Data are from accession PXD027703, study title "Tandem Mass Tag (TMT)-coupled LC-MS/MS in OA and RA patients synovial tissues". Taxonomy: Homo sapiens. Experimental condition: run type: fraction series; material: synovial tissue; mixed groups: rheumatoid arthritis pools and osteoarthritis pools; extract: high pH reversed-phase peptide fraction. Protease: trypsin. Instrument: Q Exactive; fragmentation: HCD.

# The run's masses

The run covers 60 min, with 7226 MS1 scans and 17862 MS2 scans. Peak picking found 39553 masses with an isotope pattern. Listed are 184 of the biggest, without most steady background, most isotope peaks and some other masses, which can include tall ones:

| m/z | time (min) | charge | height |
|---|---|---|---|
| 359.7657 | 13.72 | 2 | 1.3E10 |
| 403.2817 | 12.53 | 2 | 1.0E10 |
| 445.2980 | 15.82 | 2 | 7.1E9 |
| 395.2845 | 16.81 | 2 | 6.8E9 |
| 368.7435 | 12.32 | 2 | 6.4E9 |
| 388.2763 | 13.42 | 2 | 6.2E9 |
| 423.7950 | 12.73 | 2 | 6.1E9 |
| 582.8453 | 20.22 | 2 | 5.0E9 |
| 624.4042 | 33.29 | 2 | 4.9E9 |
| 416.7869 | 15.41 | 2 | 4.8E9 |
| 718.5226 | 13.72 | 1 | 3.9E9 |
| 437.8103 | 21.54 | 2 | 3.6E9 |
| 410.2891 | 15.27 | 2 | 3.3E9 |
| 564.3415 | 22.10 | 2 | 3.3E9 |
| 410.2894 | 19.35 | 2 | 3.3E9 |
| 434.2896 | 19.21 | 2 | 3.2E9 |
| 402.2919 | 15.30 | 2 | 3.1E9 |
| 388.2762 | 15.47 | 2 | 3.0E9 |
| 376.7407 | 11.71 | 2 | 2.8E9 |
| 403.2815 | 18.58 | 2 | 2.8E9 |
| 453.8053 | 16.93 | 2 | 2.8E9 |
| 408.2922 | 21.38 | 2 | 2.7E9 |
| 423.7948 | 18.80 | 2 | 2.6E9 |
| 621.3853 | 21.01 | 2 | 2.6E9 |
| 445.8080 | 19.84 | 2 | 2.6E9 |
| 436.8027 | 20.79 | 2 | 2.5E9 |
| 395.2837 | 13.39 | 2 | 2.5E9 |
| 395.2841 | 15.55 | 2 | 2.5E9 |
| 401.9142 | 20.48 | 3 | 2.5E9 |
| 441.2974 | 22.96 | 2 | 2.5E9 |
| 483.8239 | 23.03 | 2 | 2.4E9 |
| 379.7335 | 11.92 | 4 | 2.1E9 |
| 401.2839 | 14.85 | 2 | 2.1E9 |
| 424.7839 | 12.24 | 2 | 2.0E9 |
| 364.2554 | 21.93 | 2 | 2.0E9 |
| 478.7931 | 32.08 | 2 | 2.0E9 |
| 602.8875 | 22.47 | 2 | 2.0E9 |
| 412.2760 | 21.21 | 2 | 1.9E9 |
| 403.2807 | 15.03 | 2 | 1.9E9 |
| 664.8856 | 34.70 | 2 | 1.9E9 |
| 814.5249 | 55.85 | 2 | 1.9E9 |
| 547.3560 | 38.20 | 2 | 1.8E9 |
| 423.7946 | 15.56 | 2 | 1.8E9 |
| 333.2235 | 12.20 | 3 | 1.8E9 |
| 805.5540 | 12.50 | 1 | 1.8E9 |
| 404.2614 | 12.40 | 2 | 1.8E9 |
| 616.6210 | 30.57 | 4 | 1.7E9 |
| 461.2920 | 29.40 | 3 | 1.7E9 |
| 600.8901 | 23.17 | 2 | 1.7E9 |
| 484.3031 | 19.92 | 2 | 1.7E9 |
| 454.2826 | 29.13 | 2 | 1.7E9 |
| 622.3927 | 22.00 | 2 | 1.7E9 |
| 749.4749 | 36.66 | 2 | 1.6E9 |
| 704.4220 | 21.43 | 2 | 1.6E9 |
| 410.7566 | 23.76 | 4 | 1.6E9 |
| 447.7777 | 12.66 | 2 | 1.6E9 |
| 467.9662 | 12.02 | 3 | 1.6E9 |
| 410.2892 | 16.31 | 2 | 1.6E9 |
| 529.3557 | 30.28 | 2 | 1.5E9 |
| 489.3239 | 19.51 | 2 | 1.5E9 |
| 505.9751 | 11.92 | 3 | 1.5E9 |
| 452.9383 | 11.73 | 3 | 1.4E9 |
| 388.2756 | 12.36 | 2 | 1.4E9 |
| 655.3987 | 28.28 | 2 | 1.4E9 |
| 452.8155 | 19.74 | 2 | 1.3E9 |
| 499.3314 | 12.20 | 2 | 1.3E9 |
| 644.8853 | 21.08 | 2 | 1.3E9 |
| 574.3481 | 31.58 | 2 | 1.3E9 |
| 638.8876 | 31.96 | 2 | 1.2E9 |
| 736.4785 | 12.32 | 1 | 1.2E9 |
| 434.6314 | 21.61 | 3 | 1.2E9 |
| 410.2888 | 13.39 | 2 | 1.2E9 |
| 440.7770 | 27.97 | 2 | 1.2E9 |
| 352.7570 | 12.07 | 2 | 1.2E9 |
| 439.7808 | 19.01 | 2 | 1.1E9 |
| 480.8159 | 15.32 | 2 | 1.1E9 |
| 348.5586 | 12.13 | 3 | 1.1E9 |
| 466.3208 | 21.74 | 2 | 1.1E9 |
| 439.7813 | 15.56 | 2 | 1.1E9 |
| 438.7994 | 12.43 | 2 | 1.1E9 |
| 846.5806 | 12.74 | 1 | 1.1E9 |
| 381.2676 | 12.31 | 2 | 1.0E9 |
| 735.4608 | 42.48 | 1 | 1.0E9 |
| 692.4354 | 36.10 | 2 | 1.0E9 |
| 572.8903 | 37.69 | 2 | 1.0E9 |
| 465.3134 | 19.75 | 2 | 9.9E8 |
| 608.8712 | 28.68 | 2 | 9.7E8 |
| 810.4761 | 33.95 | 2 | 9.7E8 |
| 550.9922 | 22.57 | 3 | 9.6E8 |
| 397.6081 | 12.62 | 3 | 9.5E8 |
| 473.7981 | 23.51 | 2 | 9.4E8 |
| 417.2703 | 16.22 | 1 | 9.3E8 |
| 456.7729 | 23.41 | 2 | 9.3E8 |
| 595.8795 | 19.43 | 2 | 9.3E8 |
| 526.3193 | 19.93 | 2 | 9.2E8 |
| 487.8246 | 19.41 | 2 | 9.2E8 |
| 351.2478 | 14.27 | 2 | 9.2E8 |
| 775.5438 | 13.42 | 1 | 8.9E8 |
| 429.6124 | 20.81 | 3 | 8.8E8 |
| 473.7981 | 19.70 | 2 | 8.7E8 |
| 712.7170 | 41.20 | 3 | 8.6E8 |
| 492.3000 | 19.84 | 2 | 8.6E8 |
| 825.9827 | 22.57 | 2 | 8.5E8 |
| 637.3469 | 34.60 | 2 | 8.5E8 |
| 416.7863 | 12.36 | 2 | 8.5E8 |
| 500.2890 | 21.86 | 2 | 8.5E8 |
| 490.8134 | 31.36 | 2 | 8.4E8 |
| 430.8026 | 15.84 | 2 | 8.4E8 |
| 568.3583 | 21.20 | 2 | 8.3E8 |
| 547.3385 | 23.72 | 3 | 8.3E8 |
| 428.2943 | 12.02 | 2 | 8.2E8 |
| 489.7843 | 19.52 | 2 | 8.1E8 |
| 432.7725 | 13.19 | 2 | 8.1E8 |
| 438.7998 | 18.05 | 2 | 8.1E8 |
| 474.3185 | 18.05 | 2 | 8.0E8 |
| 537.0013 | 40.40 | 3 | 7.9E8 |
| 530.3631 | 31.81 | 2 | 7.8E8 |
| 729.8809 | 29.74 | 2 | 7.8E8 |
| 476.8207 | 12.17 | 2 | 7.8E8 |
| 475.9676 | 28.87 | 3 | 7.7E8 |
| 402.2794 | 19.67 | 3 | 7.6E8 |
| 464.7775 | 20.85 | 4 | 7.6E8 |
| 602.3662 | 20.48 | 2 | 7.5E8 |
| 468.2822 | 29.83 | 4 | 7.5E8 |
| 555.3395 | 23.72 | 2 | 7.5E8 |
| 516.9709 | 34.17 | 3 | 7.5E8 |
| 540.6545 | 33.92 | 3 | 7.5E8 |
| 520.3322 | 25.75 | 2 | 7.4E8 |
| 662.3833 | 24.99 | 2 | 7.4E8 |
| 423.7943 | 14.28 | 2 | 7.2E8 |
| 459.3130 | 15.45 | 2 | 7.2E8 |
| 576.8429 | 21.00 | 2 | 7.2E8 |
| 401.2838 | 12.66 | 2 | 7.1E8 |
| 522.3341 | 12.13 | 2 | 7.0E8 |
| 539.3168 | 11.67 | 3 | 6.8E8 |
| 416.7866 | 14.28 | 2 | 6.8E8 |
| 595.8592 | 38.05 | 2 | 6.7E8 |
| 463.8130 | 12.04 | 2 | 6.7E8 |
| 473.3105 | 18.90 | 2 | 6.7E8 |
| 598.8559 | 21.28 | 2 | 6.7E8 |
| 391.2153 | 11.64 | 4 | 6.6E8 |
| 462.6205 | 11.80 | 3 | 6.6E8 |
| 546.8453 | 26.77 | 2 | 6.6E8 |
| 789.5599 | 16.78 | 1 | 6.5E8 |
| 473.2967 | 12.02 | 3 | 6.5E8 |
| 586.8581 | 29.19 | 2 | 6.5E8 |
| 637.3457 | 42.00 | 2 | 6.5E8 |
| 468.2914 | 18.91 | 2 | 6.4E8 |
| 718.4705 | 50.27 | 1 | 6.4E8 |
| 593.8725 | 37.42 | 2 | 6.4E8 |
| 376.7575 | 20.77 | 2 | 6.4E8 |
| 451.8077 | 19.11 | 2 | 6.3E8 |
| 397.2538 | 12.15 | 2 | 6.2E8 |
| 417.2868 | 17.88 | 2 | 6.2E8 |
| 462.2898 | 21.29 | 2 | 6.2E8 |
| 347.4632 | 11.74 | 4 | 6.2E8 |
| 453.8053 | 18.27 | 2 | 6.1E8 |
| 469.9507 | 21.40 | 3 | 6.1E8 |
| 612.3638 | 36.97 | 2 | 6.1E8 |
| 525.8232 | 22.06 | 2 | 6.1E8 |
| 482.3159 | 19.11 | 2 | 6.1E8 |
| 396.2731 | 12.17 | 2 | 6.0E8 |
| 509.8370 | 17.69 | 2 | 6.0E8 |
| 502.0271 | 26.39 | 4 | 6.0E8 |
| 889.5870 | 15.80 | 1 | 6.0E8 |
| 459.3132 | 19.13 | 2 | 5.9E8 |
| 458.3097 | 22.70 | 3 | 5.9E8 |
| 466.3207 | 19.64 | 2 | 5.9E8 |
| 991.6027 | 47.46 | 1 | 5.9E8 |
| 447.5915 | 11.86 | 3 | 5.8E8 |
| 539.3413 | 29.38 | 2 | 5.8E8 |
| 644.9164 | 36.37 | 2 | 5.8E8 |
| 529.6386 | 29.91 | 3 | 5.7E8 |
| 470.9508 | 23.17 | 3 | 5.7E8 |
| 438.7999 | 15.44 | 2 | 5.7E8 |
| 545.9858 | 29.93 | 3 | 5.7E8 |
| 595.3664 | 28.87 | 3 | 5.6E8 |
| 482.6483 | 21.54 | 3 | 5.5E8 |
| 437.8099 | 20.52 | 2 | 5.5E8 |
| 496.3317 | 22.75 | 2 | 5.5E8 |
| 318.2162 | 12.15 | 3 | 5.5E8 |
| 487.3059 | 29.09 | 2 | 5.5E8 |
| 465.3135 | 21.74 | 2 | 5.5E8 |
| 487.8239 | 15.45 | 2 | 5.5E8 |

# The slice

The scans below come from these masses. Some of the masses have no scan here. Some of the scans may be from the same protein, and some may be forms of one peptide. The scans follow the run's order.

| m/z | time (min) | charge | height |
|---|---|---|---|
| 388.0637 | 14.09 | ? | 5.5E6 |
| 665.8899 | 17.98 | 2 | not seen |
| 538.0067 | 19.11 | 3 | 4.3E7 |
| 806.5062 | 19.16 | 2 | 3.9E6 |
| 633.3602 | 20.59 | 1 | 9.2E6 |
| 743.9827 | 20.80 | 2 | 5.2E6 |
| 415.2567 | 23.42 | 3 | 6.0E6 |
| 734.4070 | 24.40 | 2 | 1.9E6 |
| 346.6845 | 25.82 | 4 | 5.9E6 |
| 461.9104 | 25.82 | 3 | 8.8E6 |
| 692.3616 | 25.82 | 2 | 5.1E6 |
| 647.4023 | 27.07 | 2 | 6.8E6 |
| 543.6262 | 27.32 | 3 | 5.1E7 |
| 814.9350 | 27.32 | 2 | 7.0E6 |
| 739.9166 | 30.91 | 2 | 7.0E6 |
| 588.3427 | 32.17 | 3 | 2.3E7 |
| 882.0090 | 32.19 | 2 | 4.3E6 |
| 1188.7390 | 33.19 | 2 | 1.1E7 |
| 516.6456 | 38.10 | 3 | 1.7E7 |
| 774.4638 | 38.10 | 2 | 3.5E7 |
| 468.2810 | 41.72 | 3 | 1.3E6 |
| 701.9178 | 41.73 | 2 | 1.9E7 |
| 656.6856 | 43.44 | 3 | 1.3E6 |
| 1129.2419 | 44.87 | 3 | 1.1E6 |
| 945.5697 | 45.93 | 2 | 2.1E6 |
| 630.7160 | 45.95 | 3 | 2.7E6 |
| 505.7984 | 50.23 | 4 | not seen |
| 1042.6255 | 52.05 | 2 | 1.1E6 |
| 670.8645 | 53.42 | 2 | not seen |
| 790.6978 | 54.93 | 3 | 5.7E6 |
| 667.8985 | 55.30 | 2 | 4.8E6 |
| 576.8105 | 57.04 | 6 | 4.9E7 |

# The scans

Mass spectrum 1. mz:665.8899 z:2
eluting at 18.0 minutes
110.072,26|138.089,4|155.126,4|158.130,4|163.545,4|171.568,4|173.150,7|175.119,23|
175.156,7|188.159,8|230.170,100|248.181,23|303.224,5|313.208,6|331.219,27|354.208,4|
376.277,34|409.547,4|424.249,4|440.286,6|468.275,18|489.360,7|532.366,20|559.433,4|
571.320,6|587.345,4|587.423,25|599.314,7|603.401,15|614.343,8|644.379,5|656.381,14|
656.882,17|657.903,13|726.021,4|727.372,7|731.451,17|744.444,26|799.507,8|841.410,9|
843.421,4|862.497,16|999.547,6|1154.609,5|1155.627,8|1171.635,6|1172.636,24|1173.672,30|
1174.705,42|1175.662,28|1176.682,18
Shortlist:
- (tmt)-THMQNIK(tmt) picked at isotope +1 (confident)
Peak assignments: 230.17 [cleaved tag], 376.28 [y1], 331.22 [b1], 110.07 [Imm-H], 468.28 [b2], 656.88 [parent-NH3²⁺], 731.45 [y4], 862.50 [y5], 603.40 [y3], 656.38 [parent-H2O²⁺], 841.41 [b5], 599.31 [b3], 489.36 [y2], 727.37 [b4], 571.32 [a3], 440.29 [a2], 999.55 [y6], 303.22 [a1]

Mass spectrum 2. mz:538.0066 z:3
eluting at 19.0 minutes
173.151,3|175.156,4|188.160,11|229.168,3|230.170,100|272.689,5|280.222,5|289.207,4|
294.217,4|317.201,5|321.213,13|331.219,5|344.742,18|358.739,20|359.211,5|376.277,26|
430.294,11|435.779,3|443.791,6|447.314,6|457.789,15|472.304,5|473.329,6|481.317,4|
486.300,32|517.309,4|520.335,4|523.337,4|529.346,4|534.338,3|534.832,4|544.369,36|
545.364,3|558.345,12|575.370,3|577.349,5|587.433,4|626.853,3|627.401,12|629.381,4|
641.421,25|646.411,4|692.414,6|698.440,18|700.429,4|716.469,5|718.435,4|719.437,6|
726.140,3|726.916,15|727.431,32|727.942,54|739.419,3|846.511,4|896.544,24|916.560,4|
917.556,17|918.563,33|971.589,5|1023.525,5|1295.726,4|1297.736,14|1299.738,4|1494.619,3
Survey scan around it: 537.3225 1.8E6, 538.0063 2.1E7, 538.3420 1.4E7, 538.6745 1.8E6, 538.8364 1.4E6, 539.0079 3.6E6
Shortlist:
- (tmt)-EK(tmt)PTGPPAK(tmt) (confident)
Peak assignments: 230.17 [cleaved tag], 544.37 [y3], 486.30 [b5²⁺], 376.28 [y1], 641.42 [y4], 896.54 [y7], 358.74 [b2²⁺], 698.44 [y5], 457.79 [b4²⁺], 321.21 [y4²⁺], 627.40 [y8²⁺], 430.29 [y2-NH3], 447.31 [y2], 716.47 [b2], 359.21 [b1], 272.69 [y3²⁺], 331.22 [a1], 971.59 [b5], 534.83 [b6²⁺]

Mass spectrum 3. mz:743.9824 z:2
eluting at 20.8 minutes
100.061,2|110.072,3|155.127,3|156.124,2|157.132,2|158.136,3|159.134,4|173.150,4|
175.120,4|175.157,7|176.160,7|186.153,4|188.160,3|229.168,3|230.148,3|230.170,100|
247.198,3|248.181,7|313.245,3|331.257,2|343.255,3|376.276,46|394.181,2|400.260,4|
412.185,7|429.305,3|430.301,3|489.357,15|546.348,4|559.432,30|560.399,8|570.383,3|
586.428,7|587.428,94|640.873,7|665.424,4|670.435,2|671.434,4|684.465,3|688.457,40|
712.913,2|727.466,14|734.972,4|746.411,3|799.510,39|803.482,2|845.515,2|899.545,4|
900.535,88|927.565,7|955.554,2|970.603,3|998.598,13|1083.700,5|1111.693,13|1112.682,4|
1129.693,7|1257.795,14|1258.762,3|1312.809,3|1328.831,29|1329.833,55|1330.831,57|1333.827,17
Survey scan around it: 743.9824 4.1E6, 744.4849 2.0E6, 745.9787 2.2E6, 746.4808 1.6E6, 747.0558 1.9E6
Shortlist:
- (tmt)-K(tmt)PDQAIK(tmt) (confident)
Peak assignments: 230.17 [cleaved tag], 587.43 [b1], 900.54 [y6], 376.28 [y1], 688.46 [y4], 799.51 [b3], 559.43 [a1], 489.36 [y2], 1111.69 [b6], 998.60 [b5], 560.40 [y3], 927.57 [b4], 412.19 [int(PDQA)], 671.43 [y4-NH3], 734.97 [parent-H2O²⁺], 970.60 [a5], 803.48 [y5]

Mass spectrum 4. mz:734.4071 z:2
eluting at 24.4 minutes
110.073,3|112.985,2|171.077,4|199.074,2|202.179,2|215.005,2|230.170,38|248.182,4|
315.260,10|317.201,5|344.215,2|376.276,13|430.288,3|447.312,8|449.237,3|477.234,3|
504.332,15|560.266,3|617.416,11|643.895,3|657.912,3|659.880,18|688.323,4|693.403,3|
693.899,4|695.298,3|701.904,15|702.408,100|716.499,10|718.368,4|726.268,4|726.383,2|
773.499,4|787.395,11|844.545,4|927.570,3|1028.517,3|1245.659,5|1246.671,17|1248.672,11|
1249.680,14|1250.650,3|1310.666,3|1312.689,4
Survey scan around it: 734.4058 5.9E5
Shortlist:
- (tmt)-SC(cam)M(ox)AGVLGAK(tmt) (confident)
Peak assignments: 702.41 [parent-CH4SO²⁺], 230.17 [cleaved tag], 504.33 [y3], 376.28 [y1], 787.40 [b6-CH4SO], 617.42 [y4], 716.50 [y5], 447.31 [y2], 317.20 [b1], 688.32 [b5-CH4SO], 844.55 [y7], 773.50 [y6], 449.24 [a2], 477.23 [b2], 430.29 [y2-NH3], 560.27 [b3-CH4SO], 695.30 [b4]

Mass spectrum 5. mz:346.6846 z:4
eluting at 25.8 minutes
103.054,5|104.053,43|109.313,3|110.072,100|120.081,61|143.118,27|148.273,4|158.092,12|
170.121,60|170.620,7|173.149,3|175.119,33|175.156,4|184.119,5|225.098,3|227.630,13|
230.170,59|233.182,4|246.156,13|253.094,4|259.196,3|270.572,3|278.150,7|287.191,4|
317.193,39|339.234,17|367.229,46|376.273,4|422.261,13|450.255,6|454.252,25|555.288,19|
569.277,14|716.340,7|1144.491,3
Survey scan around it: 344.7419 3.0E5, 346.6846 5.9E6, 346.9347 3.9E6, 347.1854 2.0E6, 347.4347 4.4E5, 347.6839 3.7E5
Shortlist:
- (tmt)-HMGLFDHAAR (confident)
Peak assignments: 110.07 [Imm-H], 120.08 [Imm-F], 230.17 [cleaved tag], 367.23 [b1], 104.05 [Imm-M], 317.19 [y3], 175.12 [y1], 454.25 [y4], 555.29 [b3], 339.23 [a1], 569.28 [y5], 246.16 [y2], 227.63 [y4²⁺], 158.09 [y1-NH3], 278.15 [b3²⁺], 716.34 [y6], 184.12 [b1²⁺], 253.09 [int(DH)], 225.10 [int(DH-CO)]

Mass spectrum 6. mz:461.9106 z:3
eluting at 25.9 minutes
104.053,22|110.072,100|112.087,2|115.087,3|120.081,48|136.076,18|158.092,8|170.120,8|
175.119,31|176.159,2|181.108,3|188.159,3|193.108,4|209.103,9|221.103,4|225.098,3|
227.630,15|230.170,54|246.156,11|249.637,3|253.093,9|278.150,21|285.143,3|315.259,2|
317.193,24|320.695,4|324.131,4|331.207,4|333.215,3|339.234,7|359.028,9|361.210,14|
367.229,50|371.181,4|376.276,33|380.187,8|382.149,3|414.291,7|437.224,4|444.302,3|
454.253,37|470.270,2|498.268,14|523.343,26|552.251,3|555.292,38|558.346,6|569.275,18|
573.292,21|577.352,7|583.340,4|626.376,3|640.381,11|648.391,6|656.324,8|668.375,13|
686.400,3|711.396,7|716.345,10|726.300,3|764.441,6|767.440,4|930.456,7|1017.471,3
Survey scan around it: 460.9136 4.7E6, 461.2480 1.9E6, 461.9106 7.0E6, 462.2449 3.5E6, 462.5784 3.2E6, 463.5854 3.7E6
Same neutral mass as scan 5, at another charge and at about the same time. Shared peaks include that scan's b3²⁺, y1, y2, y3, y4, y4²⁺, y5 and y6.
Shortlist:
- (tmt)-HMGLFDHAAR (confident)
Peak assignments: 110.07 [Imm-H], 230.17 [cleaved tag], 367.23 [b1], 120.08 [Imm-F], 555.29 [b3], 454.25 [y4], 175.12 [y1], 317.19 [y3], 104.05 [Imm-M], 278.15 [b3²⁺], 569.28 [y5], 227.63 [y4²⁺], 498.27 [b2], 668.38 [b4], 640.38 [a4], 246.16 [y2], 716.35 [y6], 253.09 [int(DH)], 209.10 [int(HA)], 158.09 [y1-NH3], 339.23 [a1], 437.22 [y4-NH3], 324.13 [int(DHA)], 181.11 [int(HA-CO)], 285.14 [y5²⁺], 249.64 [b2²⁺], 552.25 [y5-NH3], 225.10 [int(DH-CO)], 470.27 [a2], 112.09 [Imm-R-NH3]

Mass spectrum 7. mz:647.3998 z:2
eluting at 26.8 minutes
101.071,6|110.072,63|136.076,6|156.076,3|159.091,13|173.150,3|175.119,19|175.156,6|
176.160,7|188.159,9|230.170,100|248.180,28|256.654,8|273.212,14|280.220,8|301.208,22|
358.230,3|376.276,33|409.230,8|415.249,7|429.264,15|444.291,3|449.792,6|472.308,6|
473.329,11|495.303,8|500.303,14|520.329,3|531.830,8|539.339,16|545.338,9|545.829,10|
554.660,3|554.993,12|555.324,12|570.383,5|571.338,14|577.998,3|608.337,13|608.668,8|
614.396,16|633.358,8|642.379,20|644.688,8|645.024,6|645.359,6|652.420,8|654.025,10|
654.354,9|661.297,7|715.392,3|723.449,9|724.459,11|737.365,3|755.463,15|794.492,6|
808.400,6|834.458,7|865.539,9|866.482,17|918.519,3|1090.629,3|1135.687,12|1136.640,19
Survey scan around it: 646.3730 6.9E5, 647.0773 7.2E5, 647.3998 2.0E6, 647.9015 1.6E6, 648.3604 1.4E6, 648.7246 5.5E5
Shortlist:
- (tmt)-AQAAALYK(tmt) (confident)
Peak assignments: 230.17 [cleaved tag], 376.28 [y1], 301.21 [b1], 642.38 [b5], 539.34 [y2], 429.26 [b2], 755.46 [b6], 500.30 [b3], 273.21 [a1], 571.34 [b4], 723.45 [y4], 865.54 [y6], 652.42 [y3], 794.49 [y5], 101.07 [Imm-Q], 136.08 [Imm-Y], 472.31 [a3], 918.52 [b7]

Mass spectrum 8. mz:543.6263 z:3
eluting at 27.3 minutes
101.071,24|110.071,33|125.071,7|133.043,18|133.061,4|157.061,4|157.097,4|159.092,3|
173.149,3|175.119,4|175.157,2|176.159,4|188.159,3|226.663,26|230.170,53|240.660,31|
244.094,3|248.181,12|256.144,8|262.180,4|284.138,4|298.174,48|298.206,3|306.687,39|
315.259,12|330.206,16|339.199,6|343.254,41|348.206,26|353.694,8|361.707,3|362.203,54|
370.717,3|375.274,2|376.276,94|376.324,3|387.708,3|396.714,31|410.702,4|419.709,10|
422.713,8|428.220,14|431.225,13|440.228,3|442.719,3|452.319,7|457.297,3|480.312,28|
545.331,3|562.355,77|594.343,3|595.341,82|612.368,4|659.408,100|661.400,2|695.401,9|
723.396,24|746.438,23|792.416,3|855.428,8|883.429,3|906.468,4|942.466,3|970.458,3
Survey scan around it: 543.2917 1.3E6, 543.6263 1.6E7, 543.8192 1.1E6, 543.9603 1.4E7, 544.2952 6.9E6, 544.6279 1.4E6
Shortlist:
- (tmt)-LHDQC(cam)SPWK(tmt) (confident)
Peak assignments: 659.41 [y3], 376.28 [y1], 595.34 [b3], 562.36 [y2], 362.20 [b4²⁺], 230.17 [cleaved tag], 298.17 [b3²⁺], 343.25 [b1], 110.07 [Imm-H], 240.66 [b2²⁺], 480.31 [b2], 101.07 [Imm-Q], 723.40 [b4], 746.44 [y4], 133.04 [Imm-C(cam)], 330.21 [y3²⁺], 315.26 [a1], 695.40 [a4], 256.14 [int(PW-CO)], 855.43 [a5], 452.32 [a2], 906.47 [y5], 284.14 [int(PW)], 883.43 [b5], 244.09 [int(DQ)], 970.46 [b6], 942.47 [a6], 159.09 [Imm-W], 545.33 [y2-NH3]

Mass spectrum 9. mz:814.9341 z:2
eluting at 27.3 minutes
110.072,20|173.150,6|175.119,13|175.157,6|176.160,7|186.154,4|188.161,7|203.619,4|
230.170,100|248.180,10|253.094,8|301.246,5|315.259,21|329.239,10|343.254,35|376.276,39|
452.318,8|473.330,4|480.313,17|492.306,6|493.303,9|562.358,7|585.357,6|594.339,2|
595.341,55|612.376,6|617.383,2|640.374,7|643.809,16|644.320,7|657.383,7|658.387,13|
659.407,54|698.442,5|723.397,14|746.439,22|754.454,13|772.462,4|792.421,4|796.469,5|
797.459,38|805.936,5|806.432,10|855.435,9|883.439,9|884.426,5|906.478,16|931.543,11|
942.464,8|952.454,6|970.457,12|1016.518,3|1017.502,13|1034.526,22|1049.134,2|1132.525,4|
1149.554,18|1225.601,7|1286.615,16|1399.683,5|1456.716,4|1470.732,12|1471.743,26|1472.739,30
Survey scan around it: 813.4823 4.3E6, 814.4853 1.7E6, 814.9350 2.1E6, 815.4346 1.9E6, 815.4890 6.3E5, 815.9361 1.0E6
Same neutral mass as scan 8, at another charge and at about the same time. Shared peaks include that scan's b3, b4, b6, y1, y2, y3, y4 and y5.
Shortlist:
- (tmt)-LHDQC(cam)SPWK(tmt) (confident)
Peak assignments: 230.17 [cleaved tag], 595.34 [b3], 659.41 [y3], 376.28 [y1], 343.25 [b1], 746.44 [y4], 1034.53 [y6], 315.26 [a1], 110.07 [Imm-H], 1149.55 [y7], 480.31 [b2], 906.48 [y5], 1286.62 [y8], 643.81 [y8²⁺], 723.40 [b4], 1017.50 [y6-NH3], 970.46 [b6], 942.46 [a6], 253.09 [int(HD)], 452.32 [a2], 562.36 [y2], 952.45 [b6-H2O], 805.94 [parent-H2O²⁺], 1132.53 [y7-NH3], 1016.52 [y6-H2O]

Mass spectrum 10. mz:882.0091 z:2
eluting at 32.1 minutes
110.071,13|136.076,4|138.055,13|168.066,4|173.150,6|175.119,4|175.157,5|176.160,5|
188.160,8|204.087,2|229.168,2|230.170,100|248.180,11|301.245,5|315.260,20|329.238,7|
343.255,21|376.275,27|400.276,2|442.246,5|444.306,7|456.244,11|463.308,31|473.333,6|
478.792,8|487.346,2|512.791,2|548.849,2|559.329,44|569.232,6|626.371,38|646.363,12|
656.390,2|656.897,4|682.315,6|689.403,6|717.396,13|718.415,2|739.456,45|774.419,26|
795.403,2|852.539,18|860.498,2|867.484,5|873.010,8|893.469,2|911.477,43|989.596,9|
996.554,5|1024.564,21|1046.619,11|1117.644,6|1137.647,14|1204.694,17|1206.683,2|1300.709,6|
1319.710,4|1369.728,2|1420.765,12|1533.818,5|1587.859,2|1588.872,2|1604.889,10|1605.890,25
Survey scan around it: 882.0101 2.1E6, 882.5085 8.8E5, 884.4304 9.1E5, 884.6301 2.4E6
Shortlist:
- (tmt)-ITDSAGHILYSK(tmt) (confident)
Peak assignments: 230.17 [cleaved tag], 739.46 [y4], 559.33 [b3], 911.48 [b7], 626.37 [y3], 463.31 [y2], 376.28 [y1], 774.42 [b6], 343.26 [b1], 1024.56 [b8], 315.26 [a1], 852.54 [y5], 1204.69 [y9], 1137.65 [b9], 110.07 [Imm-H], 717.40 [b5], 1420.77 [y11], 646.36 [b4], 456.24 [b7²⁺], 1046.62 [y7], 989.60 [y6], 873.01 [parent-H2O²⁺], 444.31 [b2], 1300.71 [b10], 689.40 [a5], 1319.71 [y10], 136.08 [Imm-Y], 893.47 [b7-H2O], 1369.73 [b11-H2O]

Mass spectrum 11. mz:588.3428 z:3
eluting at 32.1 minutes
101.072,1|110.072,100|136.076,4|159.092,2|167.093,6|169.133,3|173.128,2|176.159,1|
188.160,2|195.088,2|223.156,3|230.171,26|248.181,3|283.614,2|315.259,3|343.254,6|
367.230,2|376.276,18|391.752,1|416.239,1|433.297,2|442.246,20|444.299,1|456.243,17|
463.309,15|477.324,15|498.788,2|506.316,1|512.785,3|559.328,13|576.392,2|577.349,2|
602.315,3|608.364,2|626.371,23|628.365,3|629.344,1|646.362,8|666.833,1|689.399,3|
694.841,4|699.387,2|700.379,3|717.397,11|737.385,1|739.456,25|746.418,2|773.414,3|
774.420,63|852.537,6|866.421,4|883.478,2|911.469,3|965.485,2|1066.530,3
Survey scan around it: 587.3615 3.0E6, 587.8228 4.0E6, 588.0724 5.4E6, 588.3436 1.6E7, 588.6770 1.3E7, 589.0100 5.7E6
Same neutral mass as scan 10, at another charge and at about the same time. Recurring here: that scan's b5, b6, b7²⁺, y1, y2, y3, y4 and y5.
Shortlist:
- (tmt)-ITDSAGHILYSK(tmt) (confident)
Peak assignments: 110.07 [Imm-H], 774.42 [b6], 230.17 [cleaved tag], 739.46 [y4], 626.37 [y3], 376.28 [y1], 456.24 [b7²⁺], 463.31 [y2], 559.33 [b3], 717.40 [b5], 646.36 [b4], 167.09 [int(GH-CO)], 852.54 [y5], 343.25 [b1], 136.08 [Imm-Y], 315.26 [a1], 689.40 [a5], 512.79 [b8²⁺], 699.39 [b5-H2O], 608.36 [y3-H2O], 195.09 [int(GH)], 444.30 [b2]

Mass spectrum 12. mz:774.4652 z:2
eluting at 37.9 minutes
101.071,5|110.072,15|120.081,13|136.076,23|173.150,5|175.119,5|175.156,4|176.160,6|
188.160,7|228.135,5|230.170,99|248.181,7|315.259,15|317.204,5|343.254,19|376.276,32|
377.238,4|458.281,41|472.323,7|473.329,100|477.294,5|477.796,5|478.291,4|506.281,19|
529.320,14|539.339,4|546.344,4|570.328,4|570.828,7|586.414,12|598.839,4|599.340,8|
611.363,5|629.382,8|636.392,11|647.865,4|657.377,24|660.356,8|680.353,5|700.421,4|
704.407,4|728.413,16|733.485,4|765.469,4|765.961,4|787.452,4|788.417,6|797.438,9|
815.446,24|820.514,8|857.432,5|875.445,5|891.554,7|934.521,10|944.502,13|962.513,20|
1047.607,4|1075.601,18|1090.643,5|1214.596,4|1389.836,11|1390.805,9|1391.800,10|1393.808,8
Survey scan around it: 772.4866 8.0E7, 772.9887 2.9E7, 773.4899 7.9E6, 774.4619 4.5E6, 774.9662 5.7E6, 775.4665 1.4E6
Shortlist:
- (tmt)-LDAQASFLPK(tmt) (confident)
Peak assignments: 473.33 [y2], 230.17 [cleaved tag], 458.28 [b2], 376.28 [y1], 815.45 [b6], 657.38 [b4], 962.51 [b7], 343.25 [b1], 1075.60 [b8], 728.41 [b5], 315.26 [a1], 529.32 [b3], 120.08 [Imm-F], 944.50 [b7-H2O], 586.41 [y3], 934.52 [a7], 797.44 [b6-H2O], 629.38 [a4], 820.51 [y5], 891.55 [y6], 101.07 [Imm-Q], 1090.64 [y8], 733.49 [y4], 787.45 [a6], 1047.61 [a8], 700.42 [a5]

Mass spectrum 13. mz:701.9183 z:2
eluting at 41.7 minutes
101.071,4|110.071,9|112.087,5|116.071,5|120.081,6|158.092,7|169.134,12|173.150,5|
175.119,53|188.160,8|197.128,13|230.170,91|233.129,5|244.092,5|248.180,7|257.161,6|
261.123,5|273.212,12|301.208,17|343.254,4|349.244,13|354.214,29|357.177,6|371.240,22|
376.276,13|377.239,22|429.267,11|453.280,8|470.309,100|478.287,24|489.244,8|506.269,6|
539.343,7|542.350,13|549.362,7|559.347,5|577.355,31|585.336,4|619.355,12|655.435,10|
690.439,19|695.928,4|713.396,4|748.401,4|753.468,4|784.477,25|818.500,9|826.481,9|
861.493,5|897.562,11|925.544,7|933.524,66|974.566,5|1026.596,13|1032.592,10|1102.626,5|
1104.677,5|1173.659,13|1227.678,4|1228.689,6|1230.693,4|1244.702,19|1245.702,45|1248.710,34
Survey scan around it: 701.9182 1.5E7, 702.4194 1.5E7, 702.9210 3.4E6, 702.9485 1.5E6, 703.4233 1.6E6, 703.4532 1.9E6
Shortlist:
- (tmt)-AQLLELPYAR (confident)
Peak assignments: 230.17 [cleaved tag], 175.12 [y1], 784.48 [b5], 301.21 [b1], 542.35 [b3], 619.36 [y5], 273.21 [a1], 897.56 [b6], 429.27 [b2], 655.44 [b4], 489.24 [y4-NH3], 158.09 [y1-NH3], 506.27 [y4], 974.57 [y8], 112.09 [Imm-R-NH3], 1102.63 [y9], 101.07 [Imm-Q], 748.40 [y6]

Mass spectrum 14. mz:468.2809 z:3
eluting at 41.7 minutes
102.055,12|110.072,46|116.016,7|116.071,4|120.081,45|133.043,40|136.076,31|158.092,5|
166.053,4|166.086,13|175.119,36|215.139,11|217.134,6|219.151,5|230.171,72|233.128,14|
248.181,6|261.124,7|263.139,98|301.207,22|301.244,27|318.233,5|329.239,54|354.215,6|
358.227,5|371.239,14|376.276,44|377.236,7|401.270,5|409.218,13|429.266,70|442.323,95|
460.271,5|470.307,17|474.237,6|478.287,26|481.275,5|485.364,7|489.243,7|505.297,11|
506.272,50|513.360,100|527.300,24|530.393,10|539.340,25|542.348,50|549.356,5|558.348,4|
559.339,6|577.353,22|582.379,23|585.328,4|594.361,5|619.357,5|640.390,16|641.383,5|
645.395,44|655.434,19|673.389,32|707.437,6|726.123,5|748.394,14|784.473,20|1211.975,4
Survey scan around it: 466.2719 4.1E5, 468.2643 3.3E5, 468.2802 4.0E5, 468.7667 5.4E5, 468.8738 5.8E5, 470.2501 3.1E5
The same neutral mass as scan 13, in a different charge state and at about the same time. The peaks in common include scan 13's b2, b3, b4, b5, y1, y4, y5 and y6.
Shortlist:
- (tmt)-AQLLELPYAR (confident)
Peak assignments: 230.17 [cleaved tag], 429.27 [b2], 506.27 [y4], 542.35 [b3], 175.12 [y1], 136.08 [Imm-Y], 301.21 [b1], 784.47 [b5], 655.43 [b4], 748.39 [y6], 409.22 [y3], 102.06 [Imm-E], 489.24 [y4-NH3], 158.09 [y1-NH3], 401.27 [a2], 619.36 [y5]

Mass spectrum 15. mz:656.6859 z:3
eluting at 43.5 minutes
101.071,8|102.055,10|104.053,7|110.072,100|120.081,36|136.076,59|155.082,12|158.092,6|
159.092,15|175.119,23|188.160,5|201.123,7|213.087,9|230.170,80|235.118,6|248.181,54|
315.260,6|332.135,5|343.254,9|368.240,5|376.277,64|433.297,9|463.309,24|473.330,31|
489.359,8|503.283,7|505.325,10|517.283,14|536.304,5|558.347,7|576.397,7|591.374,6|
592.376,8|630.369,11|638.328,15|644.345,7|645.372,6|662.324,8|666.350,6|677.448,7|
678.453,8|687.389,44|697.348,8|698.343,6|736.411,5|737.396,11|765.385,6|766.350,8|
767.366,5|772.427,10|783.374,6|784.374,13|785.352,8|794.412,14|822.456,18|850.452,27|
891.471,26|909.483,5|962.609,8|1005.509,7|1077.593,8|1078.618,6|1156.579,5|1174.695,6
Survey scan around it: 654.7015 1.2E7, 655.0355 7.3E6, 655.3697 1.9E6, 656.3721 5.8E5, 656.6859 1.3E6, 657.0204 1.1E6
Shortlist:
- (tmt)-TGELGYLNPGVFTQSR (confident)
Peak assignments: 230.17 [cleaved tag], 136.08 [Imm-Y], 687.39 [b5], 120.08 [Imm-F], 850.45 [b6], 891.47 [y8], 175.12 [y1], 822.46 [a6], 638.33 [y5], 517.28 [b3], 794.41 [y7], 737.40 [y6], 630.37 [b4], 102.06 [Imm-E], 101.07 [Imm-Q], 1005.51 [y9], 158.09 [y1-NH3]

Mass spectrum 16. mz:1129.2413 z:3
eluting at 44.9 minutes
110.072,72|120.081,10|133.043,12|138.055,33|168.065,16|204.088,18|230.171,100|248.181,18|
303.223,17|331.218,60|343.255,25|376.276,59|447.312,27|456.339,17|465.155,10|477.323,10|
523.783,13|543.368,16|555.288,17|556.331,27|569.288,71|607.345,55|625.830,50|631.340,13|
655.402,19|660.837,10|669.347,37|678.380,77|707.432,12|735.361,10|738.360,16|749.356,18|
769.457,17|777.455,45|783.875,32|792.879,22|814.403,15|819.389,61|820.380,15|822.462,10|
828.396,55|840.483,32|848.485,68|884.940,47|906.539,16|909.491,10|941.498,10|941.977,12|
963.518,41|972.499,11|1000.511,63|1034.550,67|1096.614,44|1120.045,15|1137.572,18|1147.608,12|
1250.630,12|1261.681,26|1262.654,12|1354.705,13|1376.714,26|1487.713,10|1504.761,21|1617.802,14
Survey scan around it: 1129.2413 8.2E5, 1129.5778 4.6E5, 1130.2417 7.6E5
Shortlist:
- (tmt)-TPGAVNAC(cam)HLSC(cam)SALLQDNIADAVAC(cam)AK(tmt) (confident)
Peak assignments: 230.17 [cleaved tag], 678.38 [y4], 110.07 [Imm-H], 569.29 [b9²⁺], 848.49 [y6], 1034.55 [y8], 1000.51 [b8], 819.39 [b14-H2O²⁺], 331.22 [b1], 376.28 [y1], 607.35 [y3], 828.40 [b14²⁺], 625.83 [b10²⁺], 884.94 [b15²⁺], 777.46 [y5], 963.52 [y7], 669.35 [b11²⁺], 783.88 [b13-H2O²⁺], 840.48 [b7], 556.33 [b4], 447.31 [y2], 1261.68 [y10], 1376.71 [y11], 792.88 [b13²⁺], 1504.76 [y12], 655.40 [b5], 749.36 [b12²⁺], 1137.57 [b9], 303.22 [a1], 1120.05 [b19²⁺], 631.34 [y10²⁺], 133.04 [Imm-C(cam)], 660.84 [b11-NH3²⁺], 822.46 [b7-H2O]

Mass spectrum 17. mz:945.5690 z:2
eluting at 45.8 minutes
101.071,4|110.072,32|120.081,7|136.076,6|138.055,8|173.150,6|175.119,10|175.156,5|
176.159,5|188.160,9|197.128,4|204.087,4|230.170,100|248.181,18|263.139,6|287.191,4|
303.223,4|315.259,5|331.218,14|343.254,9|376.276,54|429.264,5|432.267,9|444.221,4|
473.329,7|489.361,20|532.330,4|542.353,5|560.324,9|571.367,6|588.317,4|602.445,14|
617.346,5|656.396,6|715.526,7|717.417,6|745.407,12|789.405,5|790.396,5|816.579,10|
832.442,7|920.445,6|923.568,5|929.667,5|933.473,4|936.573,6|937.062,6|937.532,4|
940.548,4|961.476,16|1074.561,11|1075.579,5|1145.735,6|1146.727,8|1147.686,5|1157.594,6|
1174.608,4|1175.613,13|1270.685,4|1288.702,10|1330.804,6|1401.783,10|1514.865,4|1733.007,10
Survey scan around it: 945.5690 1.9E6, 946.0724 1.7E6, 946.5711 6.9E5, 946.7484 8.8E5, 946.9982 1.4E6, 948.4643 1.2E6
Shortlist:
- (tmt)-TTQGQSELTLLLK(tmt) (confident)
Peak assignments: 230.17 [cleaved tag], 376.28 [y1], 489.36 [y2], 961.48 [b7], 331.22 [b1], 602.45 [y3], 1175.61 [b9], 745.41 [b5], 1074.56 [b8], 1401.78 [b11], 1288.70 [b10], 816.58 [y5], 432.27 [b2], 560.32 [b3], 715.53 [y4], 832.44 [b6], 937.06 [parent-NH3²⁺], 1145.74 [y8], 1330.80 [y10], 1157.59 [b9-H2O], 936.57 [parent-H2O²⁺], 617.35 [b4], 929.67 [y6], 1270.69 [b10-H2O], 1514.87 [b12], 532.33 [a3], 303.22 [a1], 101.07 [Imm-Q]

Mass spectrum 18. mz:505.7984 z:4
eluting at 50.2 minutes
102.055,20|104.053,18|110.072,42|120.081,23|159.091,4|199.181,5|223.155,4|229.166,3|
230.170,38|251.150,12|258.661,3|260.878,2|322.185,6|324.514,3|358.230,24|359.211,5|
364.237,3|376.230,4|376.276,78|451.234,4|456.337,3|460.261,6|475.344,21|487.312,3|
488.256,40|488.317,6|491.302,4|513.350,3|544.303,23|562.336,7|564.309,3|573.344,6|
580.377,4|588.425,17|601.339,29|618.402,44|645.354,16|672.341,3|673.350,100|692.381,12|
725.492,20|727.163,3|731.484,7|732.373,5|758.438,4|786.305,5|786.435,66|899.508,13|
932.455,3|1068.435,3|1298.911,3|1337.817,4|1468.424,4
Shortlist:
- (tmt)-EELMEALHLHLVK(tmt) (confident)
Peak assignments: 376.28 [y1], 110.07 [Imm-H], 488.26 [b2], 230.17 [cleaved tag], 601.34 [b3], 475.34 [y2], 725.49 [y4], 102.06 [Imm-E], 104.05 [Imm-M], 588.43 [y3], 322.19 [int(ALH)], 488.32 [y6²⁺], 460.26 [a2], 573.34 [a3], 359.21 [b1], 732.37 [b4], 758.44 [y11-NH3²⁺], 580.38 [y8²⁺], 932.46 [b6]

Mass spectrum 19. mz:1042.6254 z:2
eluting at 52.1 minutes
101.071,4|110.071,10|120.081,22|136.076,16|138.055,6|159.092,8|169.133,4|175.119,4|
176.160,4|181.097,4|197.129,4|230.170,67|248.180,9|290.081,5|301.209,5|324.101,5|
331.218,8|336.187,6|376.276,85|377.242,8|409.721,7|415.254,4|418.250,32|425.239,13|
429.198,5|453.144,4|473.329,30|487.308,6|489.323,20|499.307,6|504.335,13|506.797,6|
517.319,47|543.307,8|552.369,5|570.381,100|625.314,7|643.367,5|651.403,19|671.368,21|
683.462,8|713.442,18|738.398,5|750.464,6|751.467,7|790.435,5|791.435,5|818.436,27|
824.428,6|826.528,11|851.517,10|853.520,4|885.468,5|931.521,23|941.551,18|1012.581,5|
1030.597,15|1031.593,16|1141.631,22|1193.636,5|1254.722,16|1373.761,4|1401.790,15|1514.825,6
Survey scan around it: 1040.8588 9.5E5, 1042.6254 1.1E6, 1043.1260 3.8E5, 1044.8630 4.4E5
Shortlist:
- (tmt)-TSVPVLDAELFIPPK(tmt) (confident)
Peak assignments: 570.38 [y3], 376.28 [y1], 230.17 [cleaved tag], 517.32 [b3], 418.25 [b2], 473.33 [y2], 120.08 [Imm-F], 1141.63 [b9], 489.32 [a3], 941.55 [b7], 713.44 [b5], 1254.72 [b10], 1401.79 [b11], 425.24 [int(PVLD)], 826.53 [b6], 331.22 [b1], 683.46 [y4], 499.31 [b3-H2O], 1012.58 [b8], 552.37 [y3-H2O], 429.20 [int(LDAE)], 169.13 [int(VP-CO)], 197.13 [int(VP)]

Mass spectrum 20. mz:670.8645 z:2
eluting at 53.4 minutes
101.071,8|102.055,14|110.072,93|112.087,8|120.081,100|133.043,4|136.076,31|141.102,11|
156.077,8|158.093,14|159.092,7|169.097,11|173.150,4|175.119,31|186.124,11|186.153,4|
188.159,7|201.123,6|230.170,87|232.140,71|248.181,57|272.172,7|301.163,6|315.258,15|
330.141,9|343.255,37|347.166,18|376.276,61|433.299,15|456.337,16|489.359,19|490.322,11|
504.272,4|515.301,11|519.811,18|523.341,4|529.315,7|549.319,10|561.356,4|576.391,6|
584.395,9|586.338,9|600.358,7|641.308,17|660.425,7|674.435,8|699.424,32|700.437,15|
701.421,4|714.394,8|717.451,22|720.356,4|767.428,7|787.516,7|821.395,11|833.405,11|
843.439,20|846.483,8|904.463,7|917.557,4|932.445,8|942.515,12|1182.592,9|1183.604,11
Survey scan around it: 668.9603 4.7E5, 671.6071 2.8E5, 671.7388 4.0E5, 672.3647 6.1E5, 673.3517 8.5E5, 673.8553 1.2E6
Shortlist: unknown

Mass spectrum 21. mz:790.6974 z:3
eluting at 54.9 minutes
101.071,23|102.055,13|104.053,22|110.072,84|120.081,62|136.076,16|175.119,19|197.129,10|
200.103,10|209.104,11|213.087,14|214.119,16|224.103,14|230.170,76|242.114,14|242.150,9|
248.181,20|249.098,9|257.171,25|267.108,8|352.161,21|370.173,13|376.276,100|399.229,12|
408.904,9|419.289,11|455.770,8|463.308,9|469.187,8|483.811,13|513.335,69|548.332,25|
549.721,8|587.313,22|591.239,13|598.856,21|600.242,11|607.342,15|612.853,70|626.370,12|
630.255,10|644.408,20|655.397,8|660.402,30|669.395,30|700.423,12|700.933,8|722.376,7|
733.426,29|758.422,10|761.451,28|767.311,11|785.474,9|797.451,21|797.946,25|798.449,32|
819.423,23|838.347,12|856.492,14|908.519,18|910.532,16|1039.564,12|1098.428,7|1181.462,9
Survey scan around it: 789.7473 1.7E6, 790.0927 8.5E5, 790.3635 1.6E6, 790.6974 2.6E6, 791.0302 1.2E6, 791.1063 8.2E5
Shortlist:
- (ac)-PSQM(ox)EHAMETMMFTFHK(tmt) (possible)
- (ac)-PSQMEHAMETM(ox)MFTFHK(tmt) (unlikely)
- (ac)-PSQMEHAM(ox)ETMMFTFHK(tmt) (unlikely)
Localization is not certain.
Peak assignments for the leading candidate: 376.28 [y1], 110.07 [Imm-H], 230.17 [cleaved tag], 513.34 [y2], 120.08 [Imm-F], 660.40 [y3], 761.45 [y4], 257.17 [y2²⁺], 101.07 [Imm-Q], 104.05 [Imm-M], 908.52 [y5], 102.06 [Imm-E], 1039.56 [y6], 469.19 [int(EHAM)]

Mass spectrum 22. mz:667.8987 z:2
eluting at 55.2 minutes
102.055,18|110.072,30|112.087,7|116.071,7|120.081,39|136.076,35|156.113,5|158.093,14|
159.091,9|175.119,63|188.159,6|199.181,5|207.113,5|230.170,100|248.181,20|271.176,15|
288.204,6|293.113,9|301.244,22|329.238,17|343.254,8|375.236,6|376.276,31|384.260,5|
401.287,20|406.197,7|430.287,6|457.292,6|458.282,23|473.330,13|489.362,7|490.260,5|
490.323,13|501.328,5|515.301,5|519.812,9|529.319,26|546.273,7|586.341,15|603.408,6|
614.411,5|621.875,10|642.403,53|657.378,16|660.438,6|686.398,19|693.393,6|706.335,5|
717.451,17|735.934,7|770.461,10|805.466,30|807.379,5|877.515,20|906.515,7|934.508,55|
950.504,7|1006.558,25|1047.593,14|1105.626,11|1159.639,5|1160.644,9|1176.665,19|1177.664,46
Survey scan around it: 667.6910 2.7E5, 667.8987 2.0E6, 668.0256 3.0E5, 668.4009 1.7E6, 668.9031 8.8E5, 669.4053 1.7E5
Shortlist:
- (tmt)-VEALYELLR (confident)
Peak assignments: 230.17 [cleaved tag], 175.12 [y1], 934.51 [b6], 642.40 [b4], 136.08 [Imm-Y], 805.47 [b5], 529.32 [b3], 1006.56 [y8], 458.28 [b2], 301.24 [a1], 877.52 [y7], 401.29 [y3], 102.06 [Imm-E], 329.24 [b1], 271.18 [y2-NH3], 1047.59 [b7], 158.09 [y1-NH3], 293.11 [int(YE)], 406.20 [int(LYE)], 112.09 [Imm-R-NH3], 906.52 [a6], 288.20 [y2], 693.39 [y5], 430.29 [a2], 384.26 [y3-NH3], 501.33 [a3], 614.41 [a4]

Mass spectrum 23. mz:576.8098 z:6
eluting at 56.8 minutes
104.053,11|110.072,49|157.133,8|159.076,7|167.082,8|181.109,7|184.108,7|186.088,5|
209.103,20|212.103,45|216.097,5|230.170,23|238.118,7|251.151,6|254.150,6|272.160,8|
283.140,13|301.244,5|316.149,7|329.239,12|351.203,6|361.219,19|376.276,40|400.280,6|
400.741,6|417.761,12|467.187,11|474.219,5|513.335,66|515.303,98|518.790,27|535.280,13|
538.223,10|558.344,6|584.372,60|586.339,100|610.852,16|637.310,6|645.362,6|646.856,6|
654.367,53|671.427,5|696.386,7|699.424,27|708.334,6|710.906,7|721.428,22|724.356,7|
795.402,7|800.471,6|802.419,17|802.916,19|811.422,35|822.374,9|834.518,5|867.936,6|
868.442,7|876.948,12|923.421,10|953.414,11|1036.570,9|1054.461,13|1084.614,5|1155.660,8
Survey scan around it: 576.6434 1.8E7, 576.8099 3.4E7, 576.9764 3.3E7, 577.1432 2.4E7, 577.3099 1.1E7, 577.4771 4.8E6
Shortlist: unidentified

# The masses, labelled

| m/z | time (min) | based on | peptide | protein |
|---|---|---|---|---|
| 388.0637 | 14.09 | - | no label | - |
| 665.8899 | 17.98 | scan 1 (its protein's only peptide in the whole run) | (tmt)-THMQNIK(tmt) picked at isotope +1 | SEPTIN9 (rests on one peptide) |
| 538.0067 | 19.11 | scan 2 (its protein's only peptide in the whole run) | (tmt)-EK(tmt)PTGPPAK(tmt) | AIF1 (rests on one peptide) |
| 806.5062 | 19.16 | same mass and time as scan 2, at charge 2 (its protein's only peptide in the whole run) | (tmt)-EK(tmt)PTGPPAK(tmt) | AIF1 (rests on one peptide) |
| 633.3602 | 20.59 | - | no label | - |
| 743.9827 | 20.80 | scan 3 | (tmt)-K(tmt)PDQAIK(tmt) | APEH |
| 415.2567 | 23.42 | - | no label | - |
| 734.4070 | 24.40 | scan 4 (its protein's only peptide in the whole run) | (tmt)-SC(cam)M(ox)AGVLGAK(tmt) | FBLN2 (rests on one peptide) |
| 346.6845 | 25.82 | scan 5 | (tmt)-HMGLFDHAAR | IDH3A |
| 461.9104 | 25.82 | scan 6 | (tmt)-HMGLFDHAAR | IDH3A |
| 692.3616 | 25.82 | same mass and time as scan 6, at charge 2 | (tmt)-HMGLFDHAAR | IDH3A |
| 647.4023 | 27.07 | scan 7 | (tmt)-AQAAALYK(tmt) | CAPG |
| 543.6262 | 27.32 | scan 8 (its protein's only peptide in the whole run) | (tmt)-LHDQC(cam)SPWK(tmt) | FOLR2 (rests on one peptide) |
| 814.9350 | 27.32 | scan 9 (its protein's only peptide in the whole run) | (tmt)-LHDQC(cam)SPWK(tmt) | FOLR2 (rests on one peptide) |
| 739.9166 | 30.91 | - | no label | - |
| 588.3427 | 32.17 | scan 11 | (tmt)-ITDSAGHILYSK(tmt) | TMED10 |
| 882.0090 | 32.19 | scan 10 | (tmt)-ITDSAGHILYSK(tmt) | TMED10 |
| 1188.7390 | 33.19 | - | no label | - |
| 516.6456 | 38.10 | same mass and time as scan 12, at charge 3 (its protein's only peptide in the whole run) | (tmt)-LDAQASFLPK(tmt) | ITIH1 (rests on one peptide) |
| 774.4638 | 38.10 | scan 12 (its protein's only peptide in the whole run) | (tmt)-LDAQASFLPK(tmt) | ITIH1 (rests on one peptide) |
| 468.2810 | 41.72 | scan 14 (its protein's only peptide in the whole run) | (tmt)-AQLLELPYAR | SERPINB9 (rests on one peptide) |
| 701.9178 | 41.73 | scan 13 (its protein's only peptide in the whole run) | (tmt)-AQLLELPYAR | SERPINB9 (rests on one peptide) |
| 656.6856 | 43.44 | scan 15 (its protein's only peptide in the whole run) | (tmt)-TGELGYLNPGVFTQSR | GGCX (rests on one peptide) |
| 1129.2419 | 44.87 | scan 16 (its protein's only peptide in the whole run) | (tmt)-TPGAVNAC(cam)HLSC(cam)SALLQDNIADAVAC(cam)AK(tmt) | LYZ (rests on one peptide) |
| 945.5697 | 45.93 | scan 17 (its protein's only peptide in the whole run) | (tmt)-TTQGQSELTLLLK(tmt) | BZW1 (rests on one peptide) |
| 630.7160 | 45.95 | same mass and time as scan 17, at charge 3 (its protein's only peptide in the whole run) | (tmt)-TTQGQSELTLLLK(tmt) | BZW1 (rests on one peptide) |
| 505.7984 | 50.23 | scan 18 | (tmt)-EELMEALHLHLVK(tmt) | TNFAIP2 |
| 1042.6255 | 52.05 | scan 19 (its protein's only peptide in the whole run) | (tmt)-TSVPVLDAELFIPPK(tmt) | ELP1 (rests on one peptide) |
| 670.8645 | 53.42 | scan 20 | no label | - |
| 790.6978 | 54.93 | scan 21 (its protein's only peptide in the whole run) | (ac)-PSQM(ox)EHAMETMMFTFHK(tmt) (site uncertain) | S100A10 (rests on one peptide) |
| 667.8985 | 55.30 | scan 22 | (tmt)-VEALYELLR | TNFAIP2 |
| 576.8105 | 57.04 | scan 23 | no label | - |

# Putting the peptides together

- Scans 18 and 22: 2 peptides of Tumor necrosis factor alpha-induced protein 2 (TNFAIP2, Q03169). These scans cover residues 125-133 and 515-527 of its 654 residues.